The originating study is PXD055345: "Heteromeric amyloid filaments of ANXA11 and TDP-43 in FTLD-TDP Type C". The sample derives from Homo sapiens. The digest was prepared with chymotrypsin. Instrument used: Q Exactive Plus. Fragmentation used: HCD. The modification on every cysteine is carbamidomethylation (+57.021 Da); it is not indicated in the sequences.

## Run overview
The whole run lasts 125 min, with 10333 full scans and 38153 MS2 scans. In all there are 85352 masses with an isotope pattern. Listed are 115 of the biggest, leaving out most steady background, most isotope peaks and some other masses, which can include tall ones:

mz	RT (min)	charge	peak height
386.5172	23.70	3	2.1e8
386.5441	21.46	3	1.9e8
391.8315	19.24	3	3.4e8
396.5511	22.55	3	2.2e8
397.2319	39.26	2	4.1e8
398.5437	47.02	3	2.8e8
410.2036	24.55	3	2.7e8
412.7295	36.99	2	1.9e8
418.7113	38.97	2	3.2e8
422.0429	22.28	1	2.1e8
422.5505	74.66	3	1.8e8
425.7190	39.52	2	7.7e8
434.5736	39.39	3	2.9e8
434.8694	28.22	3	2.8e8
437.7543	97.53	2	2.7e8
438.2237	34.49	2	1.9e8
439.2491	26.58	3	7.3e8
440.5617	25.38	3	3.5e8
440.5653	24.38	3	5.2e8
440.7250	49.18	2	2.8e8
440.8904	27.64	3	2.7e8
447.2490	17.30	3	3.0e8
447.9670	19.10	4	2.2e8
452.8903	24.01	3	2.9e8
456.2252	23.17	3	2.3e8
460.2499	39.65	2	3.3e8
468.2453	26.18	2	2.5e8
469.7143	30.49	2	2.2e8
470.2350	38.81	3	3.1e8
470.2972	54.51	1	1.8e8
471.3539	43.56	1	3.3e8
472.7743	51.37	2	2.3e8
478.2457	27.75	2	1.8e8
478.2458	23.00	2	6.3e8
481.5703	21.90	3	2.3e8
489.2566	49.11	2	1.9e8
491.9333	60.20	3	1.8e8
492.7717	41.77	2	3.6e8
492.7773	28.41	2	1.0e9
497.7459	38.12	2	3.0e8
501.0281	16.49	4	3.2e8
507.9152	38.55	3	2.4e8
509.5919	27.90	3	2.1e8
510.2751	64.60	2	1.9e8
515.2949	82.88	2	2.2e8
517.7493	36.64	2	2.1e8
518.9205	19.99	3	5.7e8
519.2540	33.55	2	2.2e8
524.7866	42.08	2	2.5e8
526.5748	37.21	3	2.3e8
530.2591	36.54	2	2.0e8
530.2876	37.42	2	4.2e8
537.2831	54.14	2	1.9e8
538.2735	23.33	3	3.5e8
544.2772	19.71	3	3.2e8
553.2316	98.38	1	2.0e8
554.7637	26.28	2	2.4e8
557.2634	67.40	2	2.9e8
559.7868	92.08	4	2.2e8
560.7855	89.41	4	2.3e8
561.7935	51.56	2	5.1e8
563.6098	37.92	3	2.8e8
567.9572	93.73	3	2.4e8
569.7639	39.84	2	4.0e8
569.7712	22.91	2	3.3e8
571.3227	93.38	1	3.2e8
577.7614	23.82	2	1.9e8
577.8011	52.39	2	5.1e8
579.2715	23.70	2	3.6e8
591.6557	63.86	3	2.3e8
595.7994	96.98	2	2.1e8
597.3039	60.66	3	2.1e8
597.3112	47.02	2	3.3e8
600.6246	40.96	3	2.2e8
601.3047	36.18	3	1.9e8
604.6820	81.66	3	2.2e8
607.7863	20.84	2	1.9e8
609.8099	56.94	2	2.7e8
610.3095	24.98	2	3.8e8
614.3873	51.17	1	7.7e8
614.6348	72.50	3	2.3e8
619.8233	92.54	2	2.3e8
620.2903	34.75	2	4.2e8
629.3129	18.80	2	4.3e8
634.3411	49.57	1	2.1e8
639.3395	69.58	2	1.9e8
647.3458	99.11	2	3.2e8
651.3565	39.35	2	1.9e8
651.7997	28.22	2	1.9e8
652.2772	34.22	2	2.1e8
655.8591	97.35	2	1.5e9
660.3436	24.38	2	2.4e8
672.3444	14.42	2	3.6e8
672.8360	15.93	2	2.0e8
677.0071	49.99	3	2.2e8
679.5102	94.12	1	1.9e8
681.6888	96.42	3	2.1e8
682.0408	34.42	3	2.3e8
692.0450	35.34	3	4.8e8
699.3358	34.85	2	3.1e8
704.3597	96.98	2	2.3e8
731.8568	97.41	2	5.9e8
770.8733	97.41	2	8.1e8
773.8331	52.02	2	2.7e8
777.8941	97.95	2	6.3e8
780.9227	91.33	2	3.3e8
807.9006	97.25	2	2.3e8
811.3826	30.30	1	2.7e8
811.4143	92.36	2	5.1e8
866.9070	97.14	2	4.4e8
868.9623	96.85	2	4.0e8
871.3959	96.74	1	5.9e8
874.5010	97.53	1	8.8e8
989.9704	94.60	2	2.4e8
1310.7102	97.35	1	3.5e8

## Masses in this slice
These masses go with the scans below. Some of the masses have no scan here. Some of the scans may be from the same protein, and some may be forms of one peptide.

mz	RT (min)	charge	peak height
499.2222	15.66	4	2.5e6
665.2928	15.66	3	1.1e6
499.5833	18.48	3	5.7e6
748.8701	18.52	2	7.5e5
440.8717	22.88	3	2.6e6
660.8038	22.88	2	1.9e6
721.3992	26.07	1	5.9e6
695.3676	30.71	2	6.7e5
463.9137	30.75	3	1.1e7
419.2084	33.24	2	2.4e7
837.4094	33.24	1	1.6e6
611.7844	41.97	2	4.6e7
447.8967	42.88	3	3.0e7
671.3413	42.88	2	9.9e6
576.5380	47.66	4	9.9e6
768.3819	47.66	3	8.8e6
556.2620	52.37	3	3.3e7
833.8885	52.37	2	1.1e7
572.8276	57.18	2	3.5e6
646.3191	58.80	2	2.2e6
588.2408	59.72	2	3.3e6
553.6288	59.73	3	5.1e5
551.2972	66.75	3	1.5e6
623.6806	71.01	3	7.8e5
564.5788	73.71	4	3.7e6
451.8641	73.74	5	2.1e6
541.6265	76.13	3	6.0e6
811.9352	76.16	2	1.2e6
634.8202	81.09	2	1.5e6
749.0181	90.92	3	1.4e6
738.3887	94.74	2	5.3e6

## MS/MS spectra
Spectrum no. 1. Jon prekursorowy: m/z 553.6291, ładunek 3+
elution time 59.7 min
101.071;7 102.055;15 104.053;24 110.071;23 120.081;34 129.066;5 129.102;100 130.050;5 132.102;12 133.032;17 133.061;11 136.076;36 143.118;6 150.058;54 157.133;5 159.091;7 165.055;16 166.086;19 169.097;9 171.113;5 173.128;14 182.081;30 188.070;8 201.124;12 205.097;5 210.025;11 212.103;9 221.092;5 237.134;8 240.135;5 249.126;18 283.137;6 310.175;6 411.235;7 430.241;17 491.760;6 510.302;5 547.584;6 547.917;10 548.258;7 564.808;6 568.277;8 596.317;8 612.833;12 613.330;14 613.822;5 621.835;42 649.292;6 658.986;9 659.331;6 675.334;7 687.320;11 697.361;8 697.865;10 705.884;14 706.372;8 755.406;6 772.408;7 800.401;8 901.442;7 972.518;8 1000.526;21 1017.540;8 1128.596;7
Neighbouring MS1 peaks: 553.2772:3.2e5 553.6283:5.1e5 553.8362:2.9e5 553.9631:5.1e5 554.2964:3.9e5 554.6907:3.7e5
Interpreted peaks: 150.06 (y1 +M); 249.13 (y2 +V); 430.24 (b4); 687.32 (b6 +PC); 800.40 (b7 +I); 901.44 (b8 +T); 1000.53 (b9 +V); 564.81 (b10(2+) +K); 621.84 (b11(2+) +N); 705.88 (b13(2+) +PA); 755.41 (b14(2+) +V); 491.76 (b9-H2O(2+)); 612.83 (b11-H2O(2+)); 613.33 (b11-NH3(2+)); 697.36 (b13-NH3(2+)); 659.33 (a6); 772.41 (a7); 283.14 (internal NPA); 411.24 (internal KNPA); 104.05 (imm M); 697.87 (b13-NH3(2+) isotope)
Possible peptides:
  RATTPCITVKNPAVM (0.99)
Protein: E3 ubiquitin-protein ligase HECW2 (HECW2, Q9P2P5)

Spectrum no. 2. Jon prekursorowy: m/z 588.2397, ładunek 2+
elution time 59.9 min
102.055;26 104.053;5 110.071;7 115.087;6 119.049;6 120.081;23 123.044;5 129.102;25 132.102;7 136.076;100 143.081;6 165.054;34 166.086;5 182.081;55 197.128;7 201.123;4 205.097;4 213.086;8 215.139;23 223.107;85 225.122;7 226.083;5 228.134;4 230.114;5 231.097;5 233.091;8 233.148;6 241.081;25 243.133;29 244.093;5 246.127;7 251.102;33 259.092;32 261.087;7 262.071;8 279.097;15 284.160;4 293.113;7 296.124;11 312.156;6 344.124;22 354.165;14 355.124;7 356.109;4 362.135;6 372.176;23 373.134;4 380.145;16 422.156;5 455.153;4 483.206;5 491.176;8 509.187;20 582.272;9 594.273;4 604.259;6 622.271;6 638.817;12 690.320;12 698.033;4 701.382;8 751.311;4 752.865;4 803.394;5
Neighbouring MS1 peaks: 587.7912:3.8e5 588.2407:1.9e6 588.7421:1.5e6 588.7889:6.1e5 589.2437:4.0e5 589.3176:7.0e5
Interpreted peaks: 182.08 (y1 +Y); 296.12 (y2 +N); 251.10 (b2 +SY); 380.15 (b3 +E); 509.19 (b4 +E); 622.27 (b5 +L); 751.31 (b6 +E); 279.10 (y2-NH3); 233.09 (b2-H2O); 362.14 (b3-H2O); 491.18 (b4-H2O); 604.26 (b5-H2O); 223.11 (a2); 594.27 (a5); 215.14 (internal EL-CO); 225.12 (internal EL-H2O); 226.08 (internal EN-H2O); 231.10 (internal EE-CO); 241.08 (internal EE-H2O); 243.13 (internal EL); 244.09 (internal EN); 259.09 (internal EE); 293.11 (internal YE); 354.17 (internal EEL-H2O); 355.12 (internal EEN-H2O); 372.18 (internal EEL); 373.13 (internal EEN); 422.16 (internal YEE); 102.06 (imm E); 136.08 (imm Y)
Possible peptides:
  SYEELEENY (0.99)
Protein: Pyruvate carboxylase, mitochondrial (PC, P11498)

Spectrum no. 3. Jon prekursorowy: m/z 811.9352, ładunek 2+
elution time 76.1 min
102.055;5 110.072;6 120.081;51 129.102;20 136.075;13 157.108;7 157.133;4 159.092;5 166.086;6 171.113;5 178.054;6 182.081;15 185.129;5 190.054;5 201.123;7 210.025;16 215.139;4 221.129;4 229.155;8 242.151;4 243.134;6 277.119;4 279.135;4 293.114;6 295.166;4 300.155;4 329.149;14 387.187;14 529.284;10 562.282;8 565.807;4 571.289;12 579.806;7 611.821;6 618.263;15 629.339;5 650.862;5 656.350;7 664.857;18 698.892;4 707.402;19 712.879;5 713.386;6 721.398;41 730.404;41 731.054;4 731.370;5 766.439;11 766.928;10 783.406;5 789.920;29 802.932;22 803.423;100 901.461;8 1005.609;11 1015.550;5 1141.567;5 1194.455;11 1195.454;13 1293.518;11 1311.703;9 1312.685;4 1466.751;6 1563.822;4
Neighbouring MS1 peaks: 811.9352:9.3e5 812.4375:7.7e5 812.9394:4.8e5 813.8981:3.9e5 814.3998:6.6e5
Interpreted peaks: 182.08 (y1 +Y); 295.17 (y2 +I); 1005.61 (y9); 1466.75 (y13); 618.26 (b5); 901.46 (b8 +LGI); 529.28 (b9(2+) +R); 579.81 (b10(2+) +T); 629.34 (b11(2+) +V); 664.86 (b12(2+) +A); 721.40 (b13(2+) +I); 1141.57 (b10-NH3); 571.29 (b10-NH3(2+)); 1311.70 (b12-NH3); 656.35 (b12-NH3(2+)); 712.88 (b13-NH3(2+)); 802.93 (p-H2O(2+)); 803.42 (p-NH3(2+)); 157.13 (internal AI-CO); 171.11 (internal LG); 185.13 (internal AI); 201.12 (internal TV); 215.14 (internal EL-CO); 243.13 (internal EL); 300.16 (internal ELG); 102.06 (imm E); 136.08 (imm Y); 713.39 (b13-NH3(2+) isotope)
Possible peptides:
  RACTELGIRTVAIY (0.99)
Protein: Pyruvate carboxylase, mitochondrial (PC, P11498)

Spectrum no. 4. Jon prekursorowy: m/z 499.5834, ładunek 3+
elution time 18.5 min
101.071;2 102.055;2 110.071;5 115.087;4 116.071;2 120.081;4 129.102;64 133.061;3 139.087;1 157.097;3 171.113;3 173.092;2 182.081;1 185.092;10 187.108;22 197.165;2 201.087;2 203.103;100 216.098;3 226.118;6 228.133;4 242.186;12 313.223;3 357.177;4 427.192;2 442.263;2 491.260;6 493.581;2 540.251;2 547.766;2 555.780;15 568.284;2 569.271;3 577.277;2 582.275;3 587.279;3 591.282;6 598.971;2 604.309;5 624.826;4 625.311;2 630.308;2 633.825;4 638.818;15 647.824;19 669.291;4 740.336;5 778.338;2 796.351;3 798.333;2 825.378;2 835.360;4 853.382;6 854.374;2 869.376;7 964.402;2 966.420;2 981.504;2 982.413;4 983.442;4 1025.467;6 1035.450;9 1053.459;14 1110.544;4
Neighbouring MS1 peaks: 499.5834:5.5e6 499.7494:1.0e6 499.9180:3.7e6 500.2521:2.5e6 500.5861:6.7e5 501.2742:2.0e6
Interpreted peaks: 203.10 (y2 +PS); 242.19 (b2 +LK); 313.22 (b3 +A); 442.26 (b4 +E); 981.50 (b10); 491.26 (b10(2+)); 1110.54 (b11 +E); 555.78 (b11(2+)); 604.31 (b12(2+) +P); 647.82 (b13(2+) +S); 185.09 (y2-H2O); 638.82 (b13-H2O(2+)); 493.58 (p-H2O(3+)); 173.09 (internal AE-CO); 201.09 (internal AE); 102.06 (imm E)
Possible peptides:
  LKAEGPGRGDEPSPS (0.99)
Protein: ATPase family AAA domain-containing protein 3A (ATAD3A, Q9NVI7)

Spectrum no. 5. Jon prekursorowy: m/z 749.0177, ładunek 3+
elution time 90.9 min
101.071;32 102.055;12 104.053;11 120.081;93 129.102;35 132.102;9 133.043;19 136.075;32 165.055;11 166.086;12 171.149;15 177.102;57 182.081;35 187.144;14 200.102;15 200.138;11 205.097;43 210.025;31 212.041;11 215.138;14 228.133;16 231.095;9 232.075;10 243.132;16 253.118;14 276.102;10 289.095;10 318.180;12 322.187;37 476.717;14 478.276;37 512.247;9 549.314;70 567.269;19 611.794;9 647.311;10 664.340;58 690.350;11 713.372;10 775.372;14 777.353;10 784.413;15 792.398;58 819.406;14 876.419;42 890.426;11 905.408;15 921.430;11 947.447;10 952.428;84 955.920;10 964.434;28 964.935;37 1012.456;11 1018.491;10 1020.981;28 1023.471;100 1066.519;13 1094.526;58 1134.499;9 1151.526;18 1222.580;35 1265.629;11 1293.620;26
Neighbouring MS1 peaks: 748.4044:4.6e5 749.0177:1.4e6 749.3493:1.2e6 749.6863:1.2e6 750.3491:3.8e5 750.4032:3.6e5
Interpreted peaks: 166.09 (y1 +F); 322.19 (y2 +R); 478.28 (y4 +GV); 549.31 (y5 +A); 664.34 (y6 +D); 792.40 (y7 +Q); 952.43 (y8 +C); 476.72 (y8(2+)); 1151.53 (y10 +QA); 964.43 (y17(2+)); 1020.98 (y18(2+) +L); 205.10 (b2 +GF); 318.18 (b3 +L); 690.35 (b6 +SER); 876.42 (b8 +AD); 512.25 (b9(2+) +F); 1094.53 (b10 +A); 1222.58 (b11 +Q); 611.79 (b11(2+)); 1293.62 (b12 +A); 647.31 (b12(2+)); 775.37 (y7-NH3); 1134.50 (y10-NH3); 955.92 (y17-NH3(2+)); 177.10 (a2); 1265.63 (a12); 200.10 (internal AQ); 228.13 (internal AGV); 232.08 (internal AC); 289.10 (internal CQ); 101.07 (imm Q); 102.06 (imm E); 120.08 (imm F); 133.04 (imm C(cam)); 964.94 (y17(2+) isotope)
Possible peptides:
  GFLSERADFAQACQDAGVRF (0.99)
Protein: Pyruvate carboxylase, mitochondrial (PC, P11498)

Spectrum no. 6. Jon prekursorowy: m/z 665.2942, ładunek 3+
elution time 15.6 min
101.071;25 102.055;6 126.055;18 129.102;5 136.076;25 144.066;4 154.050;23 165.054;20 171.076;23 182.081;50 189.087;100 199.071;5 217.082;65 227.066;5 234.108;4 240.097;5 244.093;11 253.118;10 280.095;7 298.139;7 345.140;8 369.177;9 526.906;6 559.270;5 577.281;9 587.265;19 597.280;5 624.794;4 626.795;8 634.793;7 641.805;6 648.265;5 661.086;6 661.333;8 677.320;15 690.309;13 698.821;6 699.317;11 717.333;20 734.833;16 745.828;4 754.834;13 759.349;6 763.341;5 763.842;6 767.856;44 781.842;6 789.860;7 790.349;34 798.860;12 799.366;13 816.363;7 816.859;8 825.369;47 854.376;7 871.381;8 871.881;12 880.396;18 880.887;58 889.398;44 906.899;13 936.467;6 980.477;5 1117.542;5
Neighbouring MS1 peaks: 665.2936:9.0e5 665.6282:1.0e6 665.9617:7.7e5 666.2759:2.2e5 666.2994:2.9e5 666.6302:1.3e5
Interpreted peaks: 182.08 (y1 +Y); 253.12 (y2 +A); 980.48 (y8); 1117.54 (y9 +H); 559.27 (y9(2+)); 624.79 (y10(2+) +M); 717.33 (y12(2+) +GQ); 767.86 (y13(2+) +T); 825.37 (y14(2+) +D); 889.40 (y15(2+) +Q); 217.08 (b2 +SE); 345.14 (b3 +Q); 871.38 (b15(2+)); 906.90 (b16(2+) +A); 759.35 (y13-NH3(2+)); 816.36 (y14-H2O(2+)); 816.86 (y14-NH3(2+)); 880.40 (y15-H2O(2+)); 880.89 (y15-NH3(2+)); 199.07 (b2-H2O); 189.09 (a2); 244.09 (internal QD); 101.07 (imm Q); 102.06 (imm E); 136.08 (imm Y); 871.88 (b15(2+) isotope)
Possible peptides:
  SEQDTGQMHRQKADEAY (0.99)
Protein: Pyruvate carboxylase, mitochondrial (PC, P11498)

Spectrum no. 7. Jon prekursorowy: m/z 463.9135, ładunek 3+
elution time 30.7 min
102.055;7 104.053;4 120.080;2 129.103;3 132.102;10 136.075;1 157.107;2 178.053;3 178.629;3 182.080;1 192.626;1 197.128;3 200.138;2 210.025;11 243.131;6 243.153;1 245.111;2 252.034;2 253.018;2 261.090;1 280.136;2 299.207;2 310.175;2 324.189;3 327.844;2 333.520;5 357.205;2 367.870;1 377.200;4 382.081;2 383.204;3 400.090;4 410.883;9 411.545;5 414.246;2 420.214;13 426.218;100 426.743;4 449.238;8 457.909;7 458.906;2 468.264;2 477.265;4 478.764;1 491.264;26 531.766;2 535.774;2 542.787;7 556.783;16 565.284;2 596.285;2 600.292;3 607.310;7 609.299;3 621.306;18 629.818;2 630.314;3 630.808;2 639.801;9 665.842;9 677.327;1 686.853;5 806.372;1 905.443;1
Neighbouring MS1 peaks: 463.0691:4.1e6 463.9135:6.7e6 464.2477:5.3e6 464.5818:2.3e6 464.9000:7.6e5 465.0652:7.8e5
Interpreted peaks: 132.10 (y1 +L); 677.33 (y5); 806.37 (y6 +E); 905.44 (y7 +V); 157.11 (b2(2+) +RR); 192.63 (b3(2+) +A); 243.15 (b4(2+) +T); 357.21 (b6(2+) +VE); 629.82 (b10(2+)); 243.13 (y2-H2O); 468.26 (b4-NH3); 426.74 (b7-NH3(2+)); 491.26 (b8-NH3(2+)); 556.78 (b9-NH3(2+)); 621.31 (b10-NH3(2+)); 457.91 (p-H2O(3+)); 102.06 (imm E); 104.05 (imm M); 630.31 (b10(2+) isotope)
Possible peptides:
  RRATVEREMEL (0.99)
Protein: ATPase family AAA domain-containing protein 3A (ATAD3A, Q9NVI7) (or a close relative)

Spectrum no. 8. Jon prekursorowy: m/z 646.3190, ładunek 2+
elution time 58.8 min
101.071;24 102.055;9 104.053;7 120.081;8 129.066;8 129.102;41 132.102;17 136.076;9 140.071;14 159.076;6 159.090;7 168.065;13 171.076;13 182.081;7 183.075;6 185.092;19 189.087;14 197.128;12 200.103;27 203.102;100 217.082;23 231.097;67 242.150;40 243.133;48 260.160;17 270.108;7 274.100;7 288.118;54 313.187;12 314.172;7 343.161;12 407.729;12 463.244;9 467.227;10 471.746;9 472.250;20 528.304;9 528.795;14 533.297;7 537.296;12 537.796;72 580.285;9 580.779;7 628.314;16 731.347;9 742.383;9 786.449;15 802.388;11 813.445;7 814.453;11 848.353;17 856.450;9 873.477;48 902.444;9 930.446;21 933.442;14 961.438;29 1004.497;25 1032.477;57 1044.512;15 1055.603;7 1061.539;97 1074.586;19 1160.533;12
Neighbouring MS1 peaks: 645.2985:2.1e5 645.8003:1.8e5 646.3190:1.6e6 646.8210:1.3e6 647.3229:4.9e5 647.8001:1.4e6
Interpreted peaks: 132.10 (y1 +L); 260.16 (y2 +Q); 786.45 (y7); 873.48 (y8 +S); 1061.54 (y10 +GM); 231.10 (b2 +TE); 288.12 (b3 +G); 848.35 (b8); 961.44 (b9 +I); 1032.48 (b10 +A); 1160.53 (b11 +Q); 242.15 (y2-H2O); 243.13 (y2-NH3); 313.19 (y3-H2O); 314.17 (y3-NH3); 856.45 (y8-NH3); 1044.51 (y10-NH3); 270.11 (b3-H2O); 203.10 (a2); 933.44 (a9); 200.10 (internal AQ); 101.07 (imm Q); 102.06 (imm E); 104.05 (imm M)
Possible peptides:
  TEGMSGREIAQL (0.99)
Protein: ATPase family AAA domain-containing protein 3A (ATAD3A, Q9NVI7) (or a close relative)

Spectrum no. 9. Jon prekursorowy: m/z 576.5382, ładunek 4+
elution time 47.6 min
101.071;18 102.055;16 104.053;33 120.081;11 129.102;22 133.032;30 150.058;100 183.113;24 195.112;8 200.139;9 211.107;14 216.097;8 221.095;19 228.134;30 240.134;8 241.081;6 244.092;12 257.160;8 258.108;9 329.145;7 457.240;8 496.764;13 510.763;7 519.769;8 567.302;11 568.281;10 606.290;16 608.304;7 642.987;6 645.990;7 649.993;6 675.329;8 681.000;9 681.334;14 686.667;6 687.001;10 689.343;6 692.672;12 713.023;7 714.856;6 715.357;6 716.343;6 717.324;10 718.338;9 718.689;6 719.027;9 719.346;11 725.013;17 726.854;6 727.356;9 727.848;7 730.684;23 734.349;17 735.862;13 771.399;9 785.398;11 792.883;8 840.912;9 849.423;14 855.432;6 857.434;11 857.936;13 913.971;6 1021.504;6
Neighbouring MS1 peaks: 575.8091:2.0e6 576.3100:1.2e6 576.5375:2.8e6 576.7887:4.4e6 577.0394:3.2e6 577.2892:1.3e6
Interpreted peaks: 150.06 (y1 +M); 221.10 (y2 +A); 606.29 (y5 +KQE); 734.35 (y6 +Q); 692.67 (y17(3+)); 730.68 (y18(3+) +N); 228.13 (b2 +LN); 735.86 (b12(2+)); 785.40 (b13(2+) +V); 849.42 (b14(2+) +Q); 718.69 (b18(3+)); 716.34 (y6-H2O); 717.32 (y6-NH3); 211.11 (b2-NH3); 726.85 (b12-H2O(2+)); 840.91 (b14-NH3(2+)); 200.14 (a2); 216.10 (internal NE-CO); 244.09 (internal NE); 257.16 (internal KQ); 258.11 (internal QE); 329.15 (internal QEA); 457.24 (internal KQEA); 101.07 (imm Q); 102.06 (imm E); 104.05 (imm M); 719.03 (b18(3+) isotope); 727.36 (b12-H2O(2+) isotope)
Possible peptides:
  LNEENLRKQEESVQKQEAM (0.90)
Protein: ATPase family AAA domain-containing protein 3A (ATAD3A, Q9NVI7) (or a close relative)

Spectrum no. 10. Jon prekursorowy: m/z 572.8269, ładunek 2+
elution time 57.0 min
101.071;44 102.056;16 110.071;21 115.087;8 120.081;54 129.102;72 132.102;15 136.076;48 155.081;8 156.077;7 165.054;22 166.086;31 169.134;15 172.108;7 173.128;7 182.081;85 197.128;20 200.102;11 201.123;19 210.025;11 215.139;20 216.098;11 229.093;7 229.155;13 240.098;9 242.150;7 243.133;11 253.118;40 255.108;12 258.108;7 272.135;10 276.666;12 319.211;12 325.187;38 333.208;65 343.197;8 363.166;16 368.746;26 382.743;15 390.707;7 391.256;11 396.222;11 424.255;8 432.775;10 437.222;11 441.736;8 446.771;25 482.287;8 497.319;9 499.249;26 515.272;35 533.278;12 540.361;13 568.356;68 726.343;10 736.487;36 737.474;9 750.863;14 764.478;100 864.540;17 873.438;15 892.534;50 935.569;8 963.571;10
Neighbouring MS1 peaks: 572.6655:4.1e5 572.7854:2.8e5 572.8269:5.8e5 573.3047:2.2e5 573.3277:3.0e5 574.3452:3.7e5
Interpreted peaks: 182.08 (y1 +Y); 253.12 (y2 +A); 497.32 (b5); 568.36 (b6 +A); 333.21 (b7(2+) +P); 764.48 (b8 +V); 382.74 (b8(2+)); 892.53 (b9 +Q); 446.77 (b9(2+)); 963.57 (b10 +A); 482.29 (b10(2+)); 363.17 (y3-H2O); 540.36 (a6); 736.49 (a8); 864.54 (a9); 242.15 (internal GLA); 325.19 (internal PVQ); 396.22 (internal APVQ); 101.07 (imm Q); 136.08 (imm Y)
Possible peptides:
  IGRGLAPVQAY (0.99)
Protein: Pyruvate carboxylase, mitochondrial (PC, P11498)

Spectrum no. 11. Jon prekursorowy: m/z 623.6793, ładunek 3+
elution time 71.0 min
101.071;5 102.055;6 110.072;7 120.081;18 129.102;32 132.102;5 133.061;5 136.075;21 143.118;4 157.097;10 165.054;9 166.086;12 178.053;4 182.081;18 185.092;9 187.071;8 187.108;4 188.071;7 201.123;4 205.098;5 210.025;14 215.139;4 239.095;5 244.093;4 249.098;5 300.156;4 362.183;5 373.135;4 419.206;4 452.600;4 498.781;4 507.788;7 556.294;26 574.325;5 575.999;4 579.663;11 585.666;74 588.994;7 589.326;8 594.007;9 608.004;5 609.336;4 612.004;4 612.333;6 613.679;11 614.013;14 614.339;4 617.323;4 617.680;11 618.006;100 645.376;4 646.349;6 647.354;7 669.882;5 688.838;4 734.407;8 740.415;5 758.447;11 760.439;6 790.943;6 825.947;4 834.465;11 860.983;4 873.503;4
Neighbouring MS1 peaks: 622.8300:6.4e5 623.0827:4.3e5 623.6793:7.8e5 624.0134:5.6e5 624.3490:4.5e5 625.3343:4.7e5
Interpreted peaks: 133.06 (y1 +N); 574.33 (y5); 645.38 (y6 +A); 758.45 (y7 +I); 185.09 (b2 +SP); 498.78 (b9(2+)); 556.29 (b10(2+) +D); 740.42 (b14(2+)); 790.94 (b15(2+) +T); 669.88 (y12-NH3(2+)); 734.41 (y13-NH3(2+)); 834.47 (y15-NH3(2+)); 157.10 (a2); 617.68 (p-H2O(3+)); 618.01 (p-NH3(3+)); 300.16 (internal DIA); 102.06 (imm E)
Possible peptides:
  SPSLEARVRDIAIATRN (0.99)
Protein: ATPase family AAA domain-containing protein 3A (ATAD3A, Q9NVI7) (or a close relative)

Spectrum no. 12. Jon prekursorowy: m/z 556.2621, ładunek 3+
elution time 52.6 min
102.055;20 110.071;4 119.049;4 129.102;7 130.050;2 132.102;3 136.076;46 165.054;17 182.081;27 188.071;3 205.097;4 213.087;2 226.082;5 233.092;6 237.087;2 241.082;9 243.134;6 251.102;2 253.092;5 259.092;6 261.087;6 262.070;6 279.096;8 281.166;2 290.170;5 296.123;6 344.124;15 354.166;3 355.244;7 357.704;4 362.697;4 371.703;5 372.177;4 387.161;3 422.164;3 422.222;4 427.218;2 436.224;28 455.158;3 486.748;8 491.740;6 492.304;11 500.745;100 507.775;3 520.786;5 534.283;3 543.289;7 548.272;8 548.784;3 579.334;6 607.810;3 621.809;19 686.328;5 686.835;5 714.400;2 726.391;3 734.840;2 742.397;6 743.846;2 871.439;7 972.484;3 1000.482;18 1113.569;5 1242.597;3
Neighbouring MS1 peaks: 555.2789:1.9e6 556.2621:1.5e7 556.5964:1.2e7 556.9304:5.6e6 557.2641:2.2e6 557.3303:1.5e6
Compared with scan 2, this peptide measures about 491.30 Da heavier. The peaks in common include that scan's y1 and y2. Moved by the same mass: scan 2's b2 to 742.40 (b6 here), b3 to 871.44 (b7 here), b4 to 1000.48 (b8 here), b5 to 1113.57 (b9 here), b6 to 1242.60 (b10 here).
Interpreted peaks: 182.08 (y1 +Y); 296.12 (y2 +N); 355.24 (b3 +RVV); 492.30 (b4 +H); 579.33 (b5 +S); 290.17 (b5(2+)); 742.40 (b6 +Y); 371.70 (b6(2+)); 871.44 (b7 +E); 436.22 (b7(2+)); 1000.48 (b8 +E); 500.75 (b8(2+)); 1113.57 (b9 +L); 1242.60 (b10 +E); 621.81 (b10(2+)); 686.33 (b11(2+) +E); 279.10 (y2-NH3); 281.17 (b5-H2O(2+)); 362.70 (b6-H2O(2+)); 427.22 (b7-H2O(2+)); 491.74 (b8-H2O(2+)); 734.84 (b12-NH3(2+)); 714.40 (a6); 972.48 (a8); 233.09 (internal SY-H2O); 241.08 (internal EE-H2O); 243.13 (internal EL); 251.10 (internal SY); 259.09 (internal EE); 354.17 (internal EEL-H2O); 372.18 (internal EEL); 102.06 (imm E); 110.07 (imm H); 136.08 (imm Y); 686.84 (b11(2+) isotope)
Possible peptides:
  RVVHSYEELEENY (0.99)
Protein: Pyruvate carboxylase, mitochondrial (PC, P11498)

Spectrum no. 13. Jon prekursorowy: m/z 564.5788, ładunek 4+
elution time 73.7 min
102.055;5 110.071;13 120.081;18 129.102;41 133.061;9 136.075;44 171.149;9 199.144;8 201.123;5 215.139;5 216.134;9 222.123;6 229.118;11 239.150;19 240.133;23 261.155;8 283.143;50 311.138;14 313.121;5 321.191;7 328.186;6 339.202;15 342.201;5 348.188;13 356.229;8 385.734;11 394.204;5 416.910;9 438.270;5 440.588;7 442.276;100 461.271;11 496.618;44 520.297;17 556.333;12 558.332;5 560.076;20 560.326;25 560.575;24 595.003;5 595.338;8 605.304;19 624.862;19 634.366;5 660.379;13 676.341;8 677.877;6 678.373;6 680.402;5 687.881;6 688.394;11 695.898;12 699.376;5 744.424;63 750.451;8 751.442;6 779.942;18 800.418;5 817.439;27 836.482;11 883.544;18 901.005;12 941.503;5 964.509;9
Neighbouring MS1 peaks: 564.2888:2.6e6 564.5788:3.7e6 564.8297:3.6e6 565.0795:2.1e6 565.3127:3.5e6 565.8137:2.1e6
Interpreted peaks: 883.54 (y7); 442.28 (y7(2+)); 556.33 (y9(2+) +LD); 624.86 (y10(2+) +H); 416.91 (y10(3+)); 660.38 (y11(2+) +A); 440.59 (y11(3+)); 695.90 (y12(2+) +A); 744.42 (y13(2+) +P); 496.62 (y13(3+)); 779.94 (y14(2+) +A); 520.30 (y14(3+)); 836.48 (y15(2+) +I); 901.01 (y16(2+) +E); 356.23 (b3 +QKV); 239.15 (b2-H2O); 240.13 (b2-NH3); 120.08 (b2-H2O(2+)); 339.20 (b3-NH3); 438.27 (b4-NH3); 680.40 (b6-NH3); 750.45 (b7-H2O); 677.88 (b13-H2O(2+)); 678.37 (b13-NH3(2+)); 560.08 (p-H2O(4+)); 560.33 (p-NH3(4+)); 171.15 (internal VV-CO); 199.14 (internal VV); 201.12 (internal VE-CO); 229.12 (internal VE); 328.19 (internal VVE); 342.20 (internal VEI); 605.30 (internal PAAHLD); 102.06 (imm E); 110.07 (imm H); 560.58 (p-NH3(4+) isotope)
Possible peptides:
  QKVVEIAPAAHLDPQLRTRL (0.99)
Protein: Pyruvate carboxylase, mitochondrial (PC, P11498)

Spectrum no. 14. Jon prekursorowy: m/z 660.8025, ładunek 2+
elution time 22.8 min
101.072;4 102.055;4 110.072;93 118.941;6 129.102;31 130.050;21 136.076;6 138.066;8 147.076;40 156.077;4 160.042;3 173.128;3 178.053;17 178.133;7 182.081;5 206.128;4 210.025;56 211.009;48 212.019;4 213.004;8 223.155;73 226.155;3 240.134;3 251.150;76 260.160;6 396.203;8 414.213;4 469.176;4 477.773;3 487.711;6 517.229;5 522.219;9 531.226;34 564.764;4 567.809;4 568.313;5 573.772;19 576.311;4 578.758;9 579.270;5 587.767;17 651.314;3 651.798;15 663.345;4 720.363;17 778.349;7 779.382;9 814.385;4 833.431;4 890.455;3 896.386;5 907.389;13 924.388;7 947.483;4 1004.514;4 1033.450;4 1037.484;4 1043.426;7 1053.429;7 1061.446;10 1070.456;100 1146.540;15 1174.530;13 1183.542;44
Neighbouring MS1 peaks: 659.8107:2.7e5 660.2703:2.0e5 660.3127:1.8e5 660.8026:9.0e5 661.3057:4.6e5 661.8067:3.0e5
Interpreted peaks: 147.08 (y1 +Q); 260.16 (y2 +I); 778.35 (y6); 907.39 (y7 +E); 1070.46 (y8 +Y); 1183.54 (y9 +L); 251.15 (b2 +HL); 414.21 (b3 +Y); 814.39 (b6 +ERD); 487.71 (b7(2+) +C); 1061.45 (b8 +S); 531.23 (b8(2+)); 1174.53 (b9 +I); 587.77 (b9(2+)); 130.05 (y1-NH3); 1053.43 (y8-NH3); 396.20 (b3-H2O); 1043.43 (b8-H2O); 522.22 (b8-H2O(2+)); 578.76 (b9-H2O(2+)); 223.16 (a2); 1033.45 (a8); 1146.54 (a9); 651.80 (p-H2O(2+)); 101.07 (imm Q); 102.06 (imm E); 110.07 (imm H); 136.08 (imm Y)
Possible peptides:
  HLYERDCSIQ (0.99)
Protein: Pyruvate carboxylase, mitochondrial (PC, P11498)

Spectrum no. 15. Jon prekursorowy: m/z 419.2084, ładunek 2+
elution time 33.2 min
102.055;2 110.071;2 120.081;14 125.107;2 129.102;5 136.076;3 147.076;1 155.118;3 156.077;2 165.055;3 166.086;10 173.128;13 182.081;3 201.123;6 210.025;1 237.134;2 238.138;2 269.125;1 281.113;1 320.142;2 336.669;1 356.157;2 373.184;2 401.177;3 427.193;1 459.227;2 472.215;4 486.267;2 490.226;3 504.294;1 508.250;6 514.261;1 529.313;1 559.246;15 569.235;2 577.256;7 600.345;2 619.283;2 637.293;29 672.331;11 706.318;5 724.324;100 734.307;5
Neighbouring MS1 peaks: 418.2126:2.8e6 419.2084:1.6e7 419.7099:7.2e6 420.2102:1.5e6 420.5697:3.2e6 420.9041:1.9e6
Interpreted peaks: 166.09 (y1 +F); 281.11 (y2 +D); 508.25 (y4 +RA); 637.29 (y5 +E); 724.32 (y6 +S); 201.12 (b2 +LS); 486.27 (b4 +ER); 672.33 (b6 +AD); 336.67 (b6(2+)); 619.28 (y5-H2O); 706.32 (y6-H2O); 173.13 (a2); 373.18 (internal SER); 472.22 (internal ERAD); 102.06 (imm E); 120.08 (imm F)
Possible peptides:
  LSERADF (0.99)
Protein: Pyruvate carboxylase, mitochondrial (PC, P11498)

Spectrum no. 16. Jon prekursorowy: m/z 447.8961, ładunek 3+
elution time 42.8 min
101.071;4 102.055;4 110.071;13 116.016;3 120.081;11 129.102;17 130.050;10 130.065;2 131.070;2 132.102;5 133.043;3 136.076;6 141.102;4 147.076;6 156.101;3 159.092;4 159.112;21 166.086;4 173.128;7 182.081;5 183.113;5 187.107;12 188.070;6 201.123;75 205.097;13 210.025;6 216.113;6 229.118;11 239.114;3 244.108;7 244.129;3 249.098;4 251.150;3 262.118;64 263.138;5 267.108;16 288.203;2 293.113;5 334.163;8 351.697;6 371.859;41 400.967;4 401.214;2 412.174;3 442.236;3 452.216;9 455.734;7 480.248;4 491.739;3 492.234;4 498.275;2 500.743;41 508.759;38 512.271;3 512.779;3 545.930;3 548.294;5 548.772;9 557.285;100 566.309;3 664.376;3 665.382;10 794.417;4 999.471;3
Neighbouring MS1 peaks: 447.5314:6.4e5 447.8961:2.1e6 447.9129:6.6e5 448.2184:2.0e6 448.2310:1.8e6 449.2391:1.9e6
Interpreted peaks: 132.10 (y1 +L); 288.20 (y2 +R); 351.70 (y5(2+) +ERE); 480.25 (y7(2+) +QE); 508.76 (y8(2+) +G); 557.29 (y9(2+) +P); 371.86 (y9(3+)); 229.12 (b2 +DL); 548.77 (y9-NH3(2+)); 201.12 (a2); 101.07 (imm Q); 102.06 (imm E)
Possible peptides:
  DLPGQEERERL (0.98)
Protein: ATPase family AAA domain-containing protein 3A (ATAD3A, Q9NVI7)

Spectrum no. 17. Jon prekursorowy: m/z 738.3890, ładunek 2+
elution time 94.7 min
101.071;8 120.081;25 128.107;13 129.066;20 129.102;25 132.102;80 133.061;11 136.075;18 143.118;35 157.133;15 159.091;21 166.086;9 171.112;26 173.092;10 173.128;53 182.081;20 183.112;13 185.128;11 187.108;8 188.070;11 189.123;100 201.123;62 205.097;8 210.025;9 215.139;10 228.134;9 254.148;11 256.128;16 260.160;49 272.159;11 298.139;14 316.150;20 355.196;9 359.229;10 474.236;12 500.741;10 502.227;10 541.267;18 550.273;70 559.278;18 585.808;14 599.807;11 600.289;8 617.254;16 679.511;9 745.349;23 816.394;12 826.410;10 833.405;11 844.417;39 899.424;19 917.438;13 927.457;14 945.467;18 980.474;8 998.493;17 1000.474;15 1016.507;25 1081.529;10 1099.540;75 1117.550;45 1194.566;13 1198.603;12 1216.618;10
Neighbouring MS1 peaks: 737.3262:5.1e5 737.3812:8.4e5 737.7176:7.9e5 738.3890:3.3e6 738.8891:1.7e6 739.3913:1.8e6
Interpreted peaks: 132.10 (y1 +L); 189.12 (y2 +G); 260.16 (y3 +A); 359.23 (y4 +V); 201.12 (b2 +VT); 316.15 (b3 +D); 502.23 (b4 +W); 617.25 (b5 +D); 745.35 (b6 +K); 844.42 (b7 +V); 945.47 (b8 +T); 1016.51 (b9 +A); 1117.55 (b10 +T); 559.28 (b10(2+)); 1216.62 (b11 +V); 171.11 (y2-H2O); 183.11 (b2-H2O); 298.14 (b3-H2O); 826.41 (b7-H2O); 927.46 (b8-H2O); 998.49 (b9-H2O); 1099.54 (b10-H2O); 550.27 (b10-H2O(2+)); 1198.60 (b11-H2O); 599.81 (b11-H2O(2+)); 173.13 (a2); 474.24 (a4); 101.07 (internal AG-CO); 129.07 (internal AG); 173.09 (internal TA); 228.13 (internal VAG); 254.15 (internal VTA-H2O); 272.16 (internal VTA); 159.09 (imm W)
Possible peptides:
  VTDWDKVTATVAGL (0.99)
Protein: ATPase family AAA domain-containing protein 3A (ATAD3A, Q9NVI7)

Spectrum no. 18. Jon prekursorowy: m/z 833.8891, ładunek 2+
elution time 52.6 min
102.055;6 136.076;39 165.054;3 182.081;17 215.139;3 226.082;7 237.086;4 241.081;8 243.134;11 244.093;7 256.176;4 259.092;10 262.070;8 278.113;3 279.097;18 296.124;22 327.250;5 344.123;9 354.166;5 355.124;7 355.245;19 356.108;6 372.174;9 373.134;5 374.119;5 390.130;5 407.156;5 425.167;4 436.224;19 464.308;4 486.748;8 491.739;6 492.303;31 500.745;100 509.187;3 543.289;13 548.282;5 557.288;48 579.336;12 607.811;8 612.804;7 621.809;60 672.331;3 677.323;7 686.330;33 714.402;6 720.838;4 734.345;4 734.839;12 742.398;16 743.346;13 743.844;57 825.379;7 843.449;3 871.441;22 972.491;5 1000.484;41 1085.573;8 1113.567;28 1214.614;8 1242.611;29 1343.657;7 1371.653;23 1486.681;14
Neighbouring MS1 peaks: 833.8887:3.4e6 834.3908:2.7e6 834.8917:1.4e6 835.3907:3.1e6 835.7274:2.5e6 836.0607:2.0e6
The same neutral mass as scan 12, at another charge and at about the same time. Shared peaks include scan 12's b8, b8(2+), b9, b10, b10(2+), b11(2+), y1 and y2.
Interpreted peaks: 182.08 (y1 +Y); 296.12 (y2 +N); 425.17 (y3 +E); 256.18 (b2 +RV); 355.25 (b3 +V); 492.30 (b4 +H); 579.34 (b5 +S); 742.40 (b6 +Y); 871.44 (b7 +E); 436.22 (b7(2+)); 1000.48 (b8 +E); 500.75 (b8(2+)); 1113.57 (b9 +L); 557.29 (b9(2+)); 1242.61 (b10 +E); 621.81 (b10(2+)); 1371.65 (b11 +E); 686.33 (b11(2+)); 743.35 (b12(2+) +N); 278.11 (y2-H2O); 279.10 (y2-NH3); 407.16 (y3-H2O); 491.74 (b8-H2O(2+)); 548.28 (b9-H2O(2+)); 612.80 (b10-H2O(2+)); 677.32 (b11-H2O(2+)); 734.35 (b12-H2O(2+)); 734.84 (b12-NH3(2+)); 327.25 (a3); 464.31 (a4); 714.40 (a6); 843.45 (a7); 972.49 (a8); 1085.57 (a9); 1214.61 (a10); 1343.66 (a11); 825.38 (p-NH3(2+)); 215.14 (internal EL-CO); 226.08 (internal EN-H2O); 241.08 (internal EE-H2O); 243.13 (internal EL); 244.09 (internal EN); 259.09 (internal EE); 354.17 (internal EEL-H2O); 355.12 (internal EEN-H2O); 372.17 (internal EEL); 373.13 (internal EEN); 509.19 (internal SYEE); 102.06 (imm E); 136.08 (imm Y)
Possible peptides:
  RVVHSYEELEENY (0.99)
Protein: Pyruvate carboxylase, mitochondrial (PC, P11498)

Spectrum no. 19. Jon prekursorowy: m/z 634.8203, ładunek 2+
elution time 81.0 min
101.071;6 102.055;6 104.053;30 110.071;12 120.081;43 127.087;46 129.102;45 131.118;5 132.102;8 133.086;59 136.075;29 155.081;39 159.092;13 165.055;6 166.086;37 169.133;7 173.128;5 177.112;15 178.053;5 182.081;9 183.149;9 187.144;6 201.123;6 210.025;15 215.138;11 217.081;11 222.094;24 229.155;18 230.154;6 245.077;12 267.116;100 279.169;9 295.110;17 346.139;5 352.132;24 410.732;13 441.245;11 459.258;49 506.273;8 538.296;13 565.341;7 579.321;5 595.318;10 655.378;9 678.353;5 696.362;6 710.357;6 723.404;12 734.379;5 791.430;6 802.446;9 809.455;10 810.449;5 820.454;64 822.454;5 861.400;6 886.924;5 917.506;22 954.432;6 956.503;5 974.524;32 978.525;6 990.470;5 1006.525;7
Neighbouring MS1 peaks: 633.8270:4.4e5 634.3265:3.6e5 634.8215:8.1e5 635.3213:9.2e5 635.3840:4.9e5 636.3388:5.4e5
Interpreted peaks: 166.09 (y1 +F); 279.17 (y2 +L); 723.40 (y7); 820.45 (y8 +P); 410.73 (y8(2+)); 917.51 (y9 +P); 459.26 (y9(2+)); 974.52 (y10 +G); 295.11 (b2 +MY); 352.13 (b3 +G); 990.47 (b10); 802.45 (y8-H2O); 267.12 (a2); 127.09 (internal GP-CO); 155.08 (internal GP); 187.14 (internal TL-CO); 215.14 (internal TL); 441.25 (internal PGTGK); 538.30 (internal PPGTGK); 104.05 (imm M); 120.08 (imm F); 136.08 (imm Y)
Possible peptides:
  MYGPPGTGKTLF (0.99)
Protein: ATPase family AAA domain-containing protein 3A (ATAD3A, Q9NVI7)

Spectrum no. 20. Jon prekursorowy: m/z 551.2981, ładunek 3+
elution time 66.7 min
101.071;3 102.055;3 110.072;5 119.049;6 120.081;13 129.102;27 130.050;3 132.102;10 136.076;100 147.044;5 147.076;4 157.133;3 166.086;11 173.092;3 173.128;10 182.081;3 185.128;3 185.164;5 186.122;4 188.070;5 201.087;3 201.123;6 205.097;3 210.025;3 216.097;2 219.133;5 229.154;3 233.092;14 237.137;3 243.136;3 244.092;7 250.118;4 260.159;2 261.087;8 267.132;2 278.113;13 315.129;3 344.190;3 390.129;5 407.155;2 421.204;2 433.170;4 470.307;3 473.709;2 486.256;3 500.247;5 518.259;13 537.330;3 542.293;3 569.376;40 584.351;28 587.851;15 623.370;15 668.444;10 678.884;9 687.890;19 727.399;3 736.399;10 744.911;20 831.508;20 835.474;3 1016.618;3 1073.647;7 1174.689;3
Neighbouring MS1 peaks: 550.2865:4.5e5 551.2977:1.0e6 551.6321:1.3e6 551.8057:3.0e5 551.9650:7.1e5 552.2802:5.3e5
Interpreted peaks: 132.10 (y1 +L); 569.38 (y5); 668.44 (y6 +V); 831.51 (y7 +Y); 1016.62 (y9 +GK); 1073.65 (y10 +G); 537.33 (y10(2+)); 1174.69 (y11 +T); 587.85 (y11(2+)); 623.37 (y12(2+) +A); 687.89 (y13(2+) +E); 744.91 (y14(2+) +N); 278.11 (b2 +YN); 407.16 (b3 +E); 678.88 (y13-H2O(2+)); 736.40 (y14-NH3(2+)); 261.09 (b2-NH3); 390.13 (b3-NH3); 250.12 (a2); 157.13 (internal AI-CO); 173.09 (internal AT); 185.13 (internal AI); 186.12 (internal GK); 201.09 (internal EA); 216.10 (internal TGG); 244.09 (internal NE); 315.13 (internal NEA); 344.19 (internal TGGK); 102.06 (imm E); 136.08 (imm Y)
Possible peptides:
  YNEATGGKYVPRAIL (0.99)
Protein: Tubulin beta chain (TUBB, P07437)

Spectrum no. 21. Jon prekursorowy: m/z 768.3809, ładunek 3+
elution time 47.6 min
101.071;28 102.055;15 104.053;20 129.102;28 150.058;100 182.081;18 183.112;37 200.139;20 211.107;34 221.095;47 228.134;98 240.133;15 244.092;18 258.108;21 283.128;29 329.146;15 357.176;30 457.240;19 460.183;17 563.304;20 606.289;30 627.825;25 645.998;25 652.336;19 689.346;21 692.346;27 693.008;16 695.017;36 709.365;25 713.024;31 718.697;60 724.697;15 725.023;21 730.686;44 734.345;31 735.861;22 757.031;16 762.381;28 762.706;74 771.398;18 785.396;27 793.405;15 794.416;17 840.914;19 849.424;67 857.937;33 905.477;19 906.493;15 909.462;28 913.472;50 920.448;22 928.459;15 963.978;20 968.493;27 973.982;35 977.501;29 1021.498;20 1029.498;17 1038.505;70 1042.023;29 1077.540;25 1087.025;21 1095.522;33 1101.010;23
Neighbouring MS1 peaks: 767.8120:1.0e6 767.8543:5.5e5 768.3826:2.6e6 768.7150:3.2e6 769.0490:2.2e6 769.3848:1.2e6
The same neutral mass as scan 9, in a different charge state and at about the same time. The peaks in common include that scan's b12(2+), b13(2+), b14(2+), y1, y2, y5, y6 and y18(3+).
Interpreted peaks: 150.06 (y1 +M); 221.10 (y2 +A); 606.29 (y5 +KQE); 734.35 (y6 +Q); 920.45 (y8 +SV); 909.46 (y15(2+)); 973.98 (y16(2+) +E); 1038.51 (y17(2+) +E); 1095.52 (y18(2+) +N); 730.69 (y18(3+)); 228.13 (b2 +LN); 357.18 (b3 +E); 563.30 (b9(2+)); 627.83 (b10(2+) +E); 692.35 (b11(2+) +E); 735.86 (b12(2+) +S); 785.40 (b13(2+) +V); 849.42 (b14(2+) +Q); 913.47 (b15(2+) +K); 977.50 (b16(2+) +Q); 1042.02 (b17(2+) +E); 1077.54 (b18(2+) +A); 460.18 (y4-H2O); 1029.50 (y17-H2O(2+)); 211.11 (b2-NH3); 840.91 (b14-NH3(2+)); 968.49 (b16-H2O(2+)); 200.14 (a2); 762.38 (p-H2O(3+)); 762.71 (p-NH3(3+)); 244.09 (internal NE); 258.11 (internal QE); 329.15 (internal QEA); 457.24 (internal KQEA); 101.07 (imm Q); 102.06 (imm E); 104.05 (imm M)
Possible peptides:
  LNEENLRKQEESVQKQEAM (0.99)
Protein: ATPase family AAA domain-containing protein 3A (ATAD3A, Q9NVI7) (or a close relative)

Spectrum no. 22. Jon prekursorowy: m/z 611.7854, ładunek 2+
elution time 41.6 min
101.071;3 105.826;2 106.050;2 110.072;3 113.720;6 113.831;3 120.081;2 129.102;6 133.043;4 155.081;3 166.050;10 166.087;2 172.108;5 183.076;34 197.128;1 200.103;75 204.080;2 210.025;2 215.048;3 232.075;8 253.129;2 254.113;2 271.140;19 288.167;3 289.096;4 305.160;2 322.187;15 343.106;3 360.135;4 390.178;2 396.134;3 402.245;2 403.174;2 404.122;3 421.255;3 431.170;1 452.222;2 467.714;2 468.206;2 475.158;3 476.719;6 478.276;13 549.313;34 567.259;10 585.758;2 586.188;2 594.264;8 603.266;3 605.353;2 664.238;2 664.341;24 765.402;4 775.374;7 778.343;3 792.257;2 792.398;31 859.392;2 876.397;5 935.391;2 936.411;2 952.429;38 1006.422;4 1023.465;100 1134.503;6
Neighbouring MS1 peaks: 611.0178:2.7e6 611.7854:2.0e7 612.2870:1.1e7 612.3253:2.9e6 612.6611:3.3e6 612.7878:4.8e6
Against scan 5, this peptide measures about 1022.48 Da lighter. The peaks in common include scan 5's y1, y2, y4, y5, y6, y7, y8 and y8(2+). Shifted by that mass: scan 5's b11 to 200.10 (b2 here), b12 to 271.14 (b3 here).
Interpreted peaks: 166.09 (y1 +F); 322.19 (y2 +R); 421.26 (y3 +V); 478.28 (y4 +G); 549.31 (y5 +A); 664.34 (y6 +D); 792.40 (y7 +Q); 952.43 (y8 +C); 476.72 (y8(2+)); 1023.47 (y9 +A); 200.10 (b2 +AQ); 271.14 (b3 +A); 431.17 (b4 +C); 305.16 (y2-NH3); 775.37 (y7-NH3); 467.71 (y8-H2O(2+)); 468.21 (y8-NH3(2+)); 1134.50 (y10-NH3); 567.26 (y10-H2O(2+)); 183.08 (b2-NH3); 253.13 (b3-H2O); 254.11 (b3-NH3); 172.11 (a2); 403.17 (a4); 603.27 (p-NH3(2+)); 204.08 (internal AC-CO); 232.08 (internal AC); 289.10 (internal CQ); 360.14 (internal QAC); 404.12 (internal CQD); 475.16 (internal ACQD); 101.07 (imm Q); 120.08 (imm F); 133.04 (imm C(cam))
Possible peptides:
  AQACQDAGVRF (0.99)
Protein: Pyruvate carboxylase, mitochondrial (PC, P11498)

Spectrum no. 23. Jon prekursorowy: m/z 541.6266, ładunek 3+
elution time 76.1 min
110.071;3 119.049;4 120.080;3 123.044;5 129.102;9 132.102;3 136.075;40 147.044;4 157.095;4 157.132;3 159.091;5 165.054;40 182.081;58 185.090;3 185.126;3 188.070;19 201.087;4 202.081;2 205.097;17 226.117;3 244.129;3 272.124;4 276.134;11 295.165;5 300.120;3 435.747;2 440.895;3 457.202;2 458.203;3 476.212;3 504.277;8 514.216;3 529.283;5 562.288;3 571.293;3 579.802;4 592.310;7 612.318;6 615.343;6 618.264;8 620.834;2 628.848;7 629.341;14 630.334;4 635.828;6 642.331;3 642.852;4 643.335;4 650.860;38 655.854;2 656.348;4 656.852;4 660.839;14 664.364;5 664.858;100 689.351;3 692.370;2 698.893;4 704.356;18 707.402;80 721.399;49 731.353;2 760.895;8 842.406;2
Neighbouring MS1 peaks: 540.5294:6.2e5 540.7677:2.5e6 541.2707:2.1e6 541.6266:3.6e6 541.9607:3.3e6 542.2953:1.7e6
Same neutral mass as scan 3, at another charge and at about the same time. The peaks in common include scan 3's b5, b9(2+), b10(2+), b11(2+), b12(2+), b13(2+), y1 and y2.
Interpreted peaks: 182.08 (y1 +Y); 295.17 (y2 +I); 618.26 (b5); 731.35 (b6 +L); 529.28 (b9(2+) +GIR); 579.80 (b10(2+) +T); 629.34 (b11(2+) +V); 664.86 (b12(2+) +A); 721.40 (b13(2+) +I); 571.29 (b10-NH3(2+)); 620.83 (b11-NH3(2+)); 655.85 (b12-H2O(2+)); 656.35 (b12-NH3(2+)); 157.13 (internal AI-CO); 185.13 (internal AI); 136.08 (imm Y); 656.85 (b12-NH3(2+) isotope)
Possible peptides:
  RACTELGIRTVAIY (0.99)
Protein: Pyruvate carboxylase, mitochondrial (PC, P11498)

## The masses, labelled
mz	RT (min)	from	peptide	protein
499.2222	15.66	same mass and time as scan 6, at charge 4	SEQDTGQMHRQKADEAY	PC
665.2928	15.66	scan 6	SEQDTGQMHRQKADEAY	PC
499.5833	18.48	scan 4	LKAEGPGRGDEPSPS	ATAD3A
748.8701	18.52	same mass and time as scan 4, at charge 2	LKAEGPGRGDEPSPS	ATAD3A
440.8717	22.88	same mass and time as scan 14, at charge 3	HLYERDCSIQ	PC
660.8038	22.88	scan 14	HLYERDCSIQ	PC
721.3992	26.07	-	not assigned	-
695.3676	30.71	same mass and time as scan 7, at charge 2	RRATVEREMEL	ATAD3A (or a close relative)
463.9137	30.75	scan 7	RRATVEREMEL	ATAD3A (or a close relative)
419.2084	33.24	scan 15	LSERADF	PC
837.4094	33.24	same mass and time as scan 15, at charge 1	LSERADF	PC
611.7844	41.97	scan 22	AQACQDAGVRF	PC
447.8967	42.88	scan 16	DLPGQEERERL	ATAD3A
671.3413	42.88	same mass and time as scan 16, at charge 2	DLPGQEERERL	ATAD3A
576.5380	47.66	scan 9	LNEENLRKQEESVQKQEAM	ATAD3A (or a close relative)
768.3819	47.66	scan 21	LNEENLRKQEESVQKQEAM	ATAD3A (or a close relative)
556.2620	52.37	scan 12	RVVHSYEELEENY	PC
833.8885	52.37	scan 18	RVVHSYEELEENY	PC
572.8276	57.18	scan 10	IGRGLAPVQAY	PC
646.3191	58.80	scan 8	TEGMSGREIAQL	ATAD3A (or a close relative)
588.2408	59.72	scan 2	SYEELEENY	PC
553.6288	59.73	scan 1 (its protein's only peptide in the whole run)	RATTPCITVKNPAVM	HECW2 (rests on one peptide)
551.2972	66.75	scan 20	YNEATGGKYVPRAIL	TUBB
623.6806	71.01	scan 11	SPSLEARVRDIAIATRN	ATAD3A (or a close relative)
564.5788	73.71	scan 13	QKVVEIAPAAHLDPQLRTRL	PC
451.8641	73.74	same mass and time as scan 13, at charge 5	QKVVEIAPAAHLDPQLRTRL	PC
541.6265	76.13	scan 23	RACTELGIRTVAIY	PC
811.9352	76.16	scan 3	RACTELGIRTVAIY	PC
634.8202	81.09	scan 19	MYGPPGTGKTLF	ATAD3A
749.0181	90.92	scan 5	GFLSERADFAQACQDAGVRF	PC
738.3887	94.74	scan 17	VTDWDKVTATVAGL	ATAD3A

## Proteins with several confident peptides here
- Scans 2, 3, 5, 6, 10, 12, 13, 14, 15, 18, 22 and 23: 10 peptides of Pyruvate carboxylase, mitochondrial (PC, P11498). These scans cover residues 54-84, 86-96, 119-138, 205-217, 259-268 and 272-291 of its 1178 residues.
- Scans 4, 7, 8, 9, 11, 16, 17, 19 and 21: 8 peptides of ATPase family AAA domain-containing protein 3A (ATAD3A, Q9NVI7). These scans cover residues 151-180, 241-254, 321-337, 350-361, 474-484, 522-533 and 572-586 of its 586 residues. 4 of the peptides could also come from a close relative.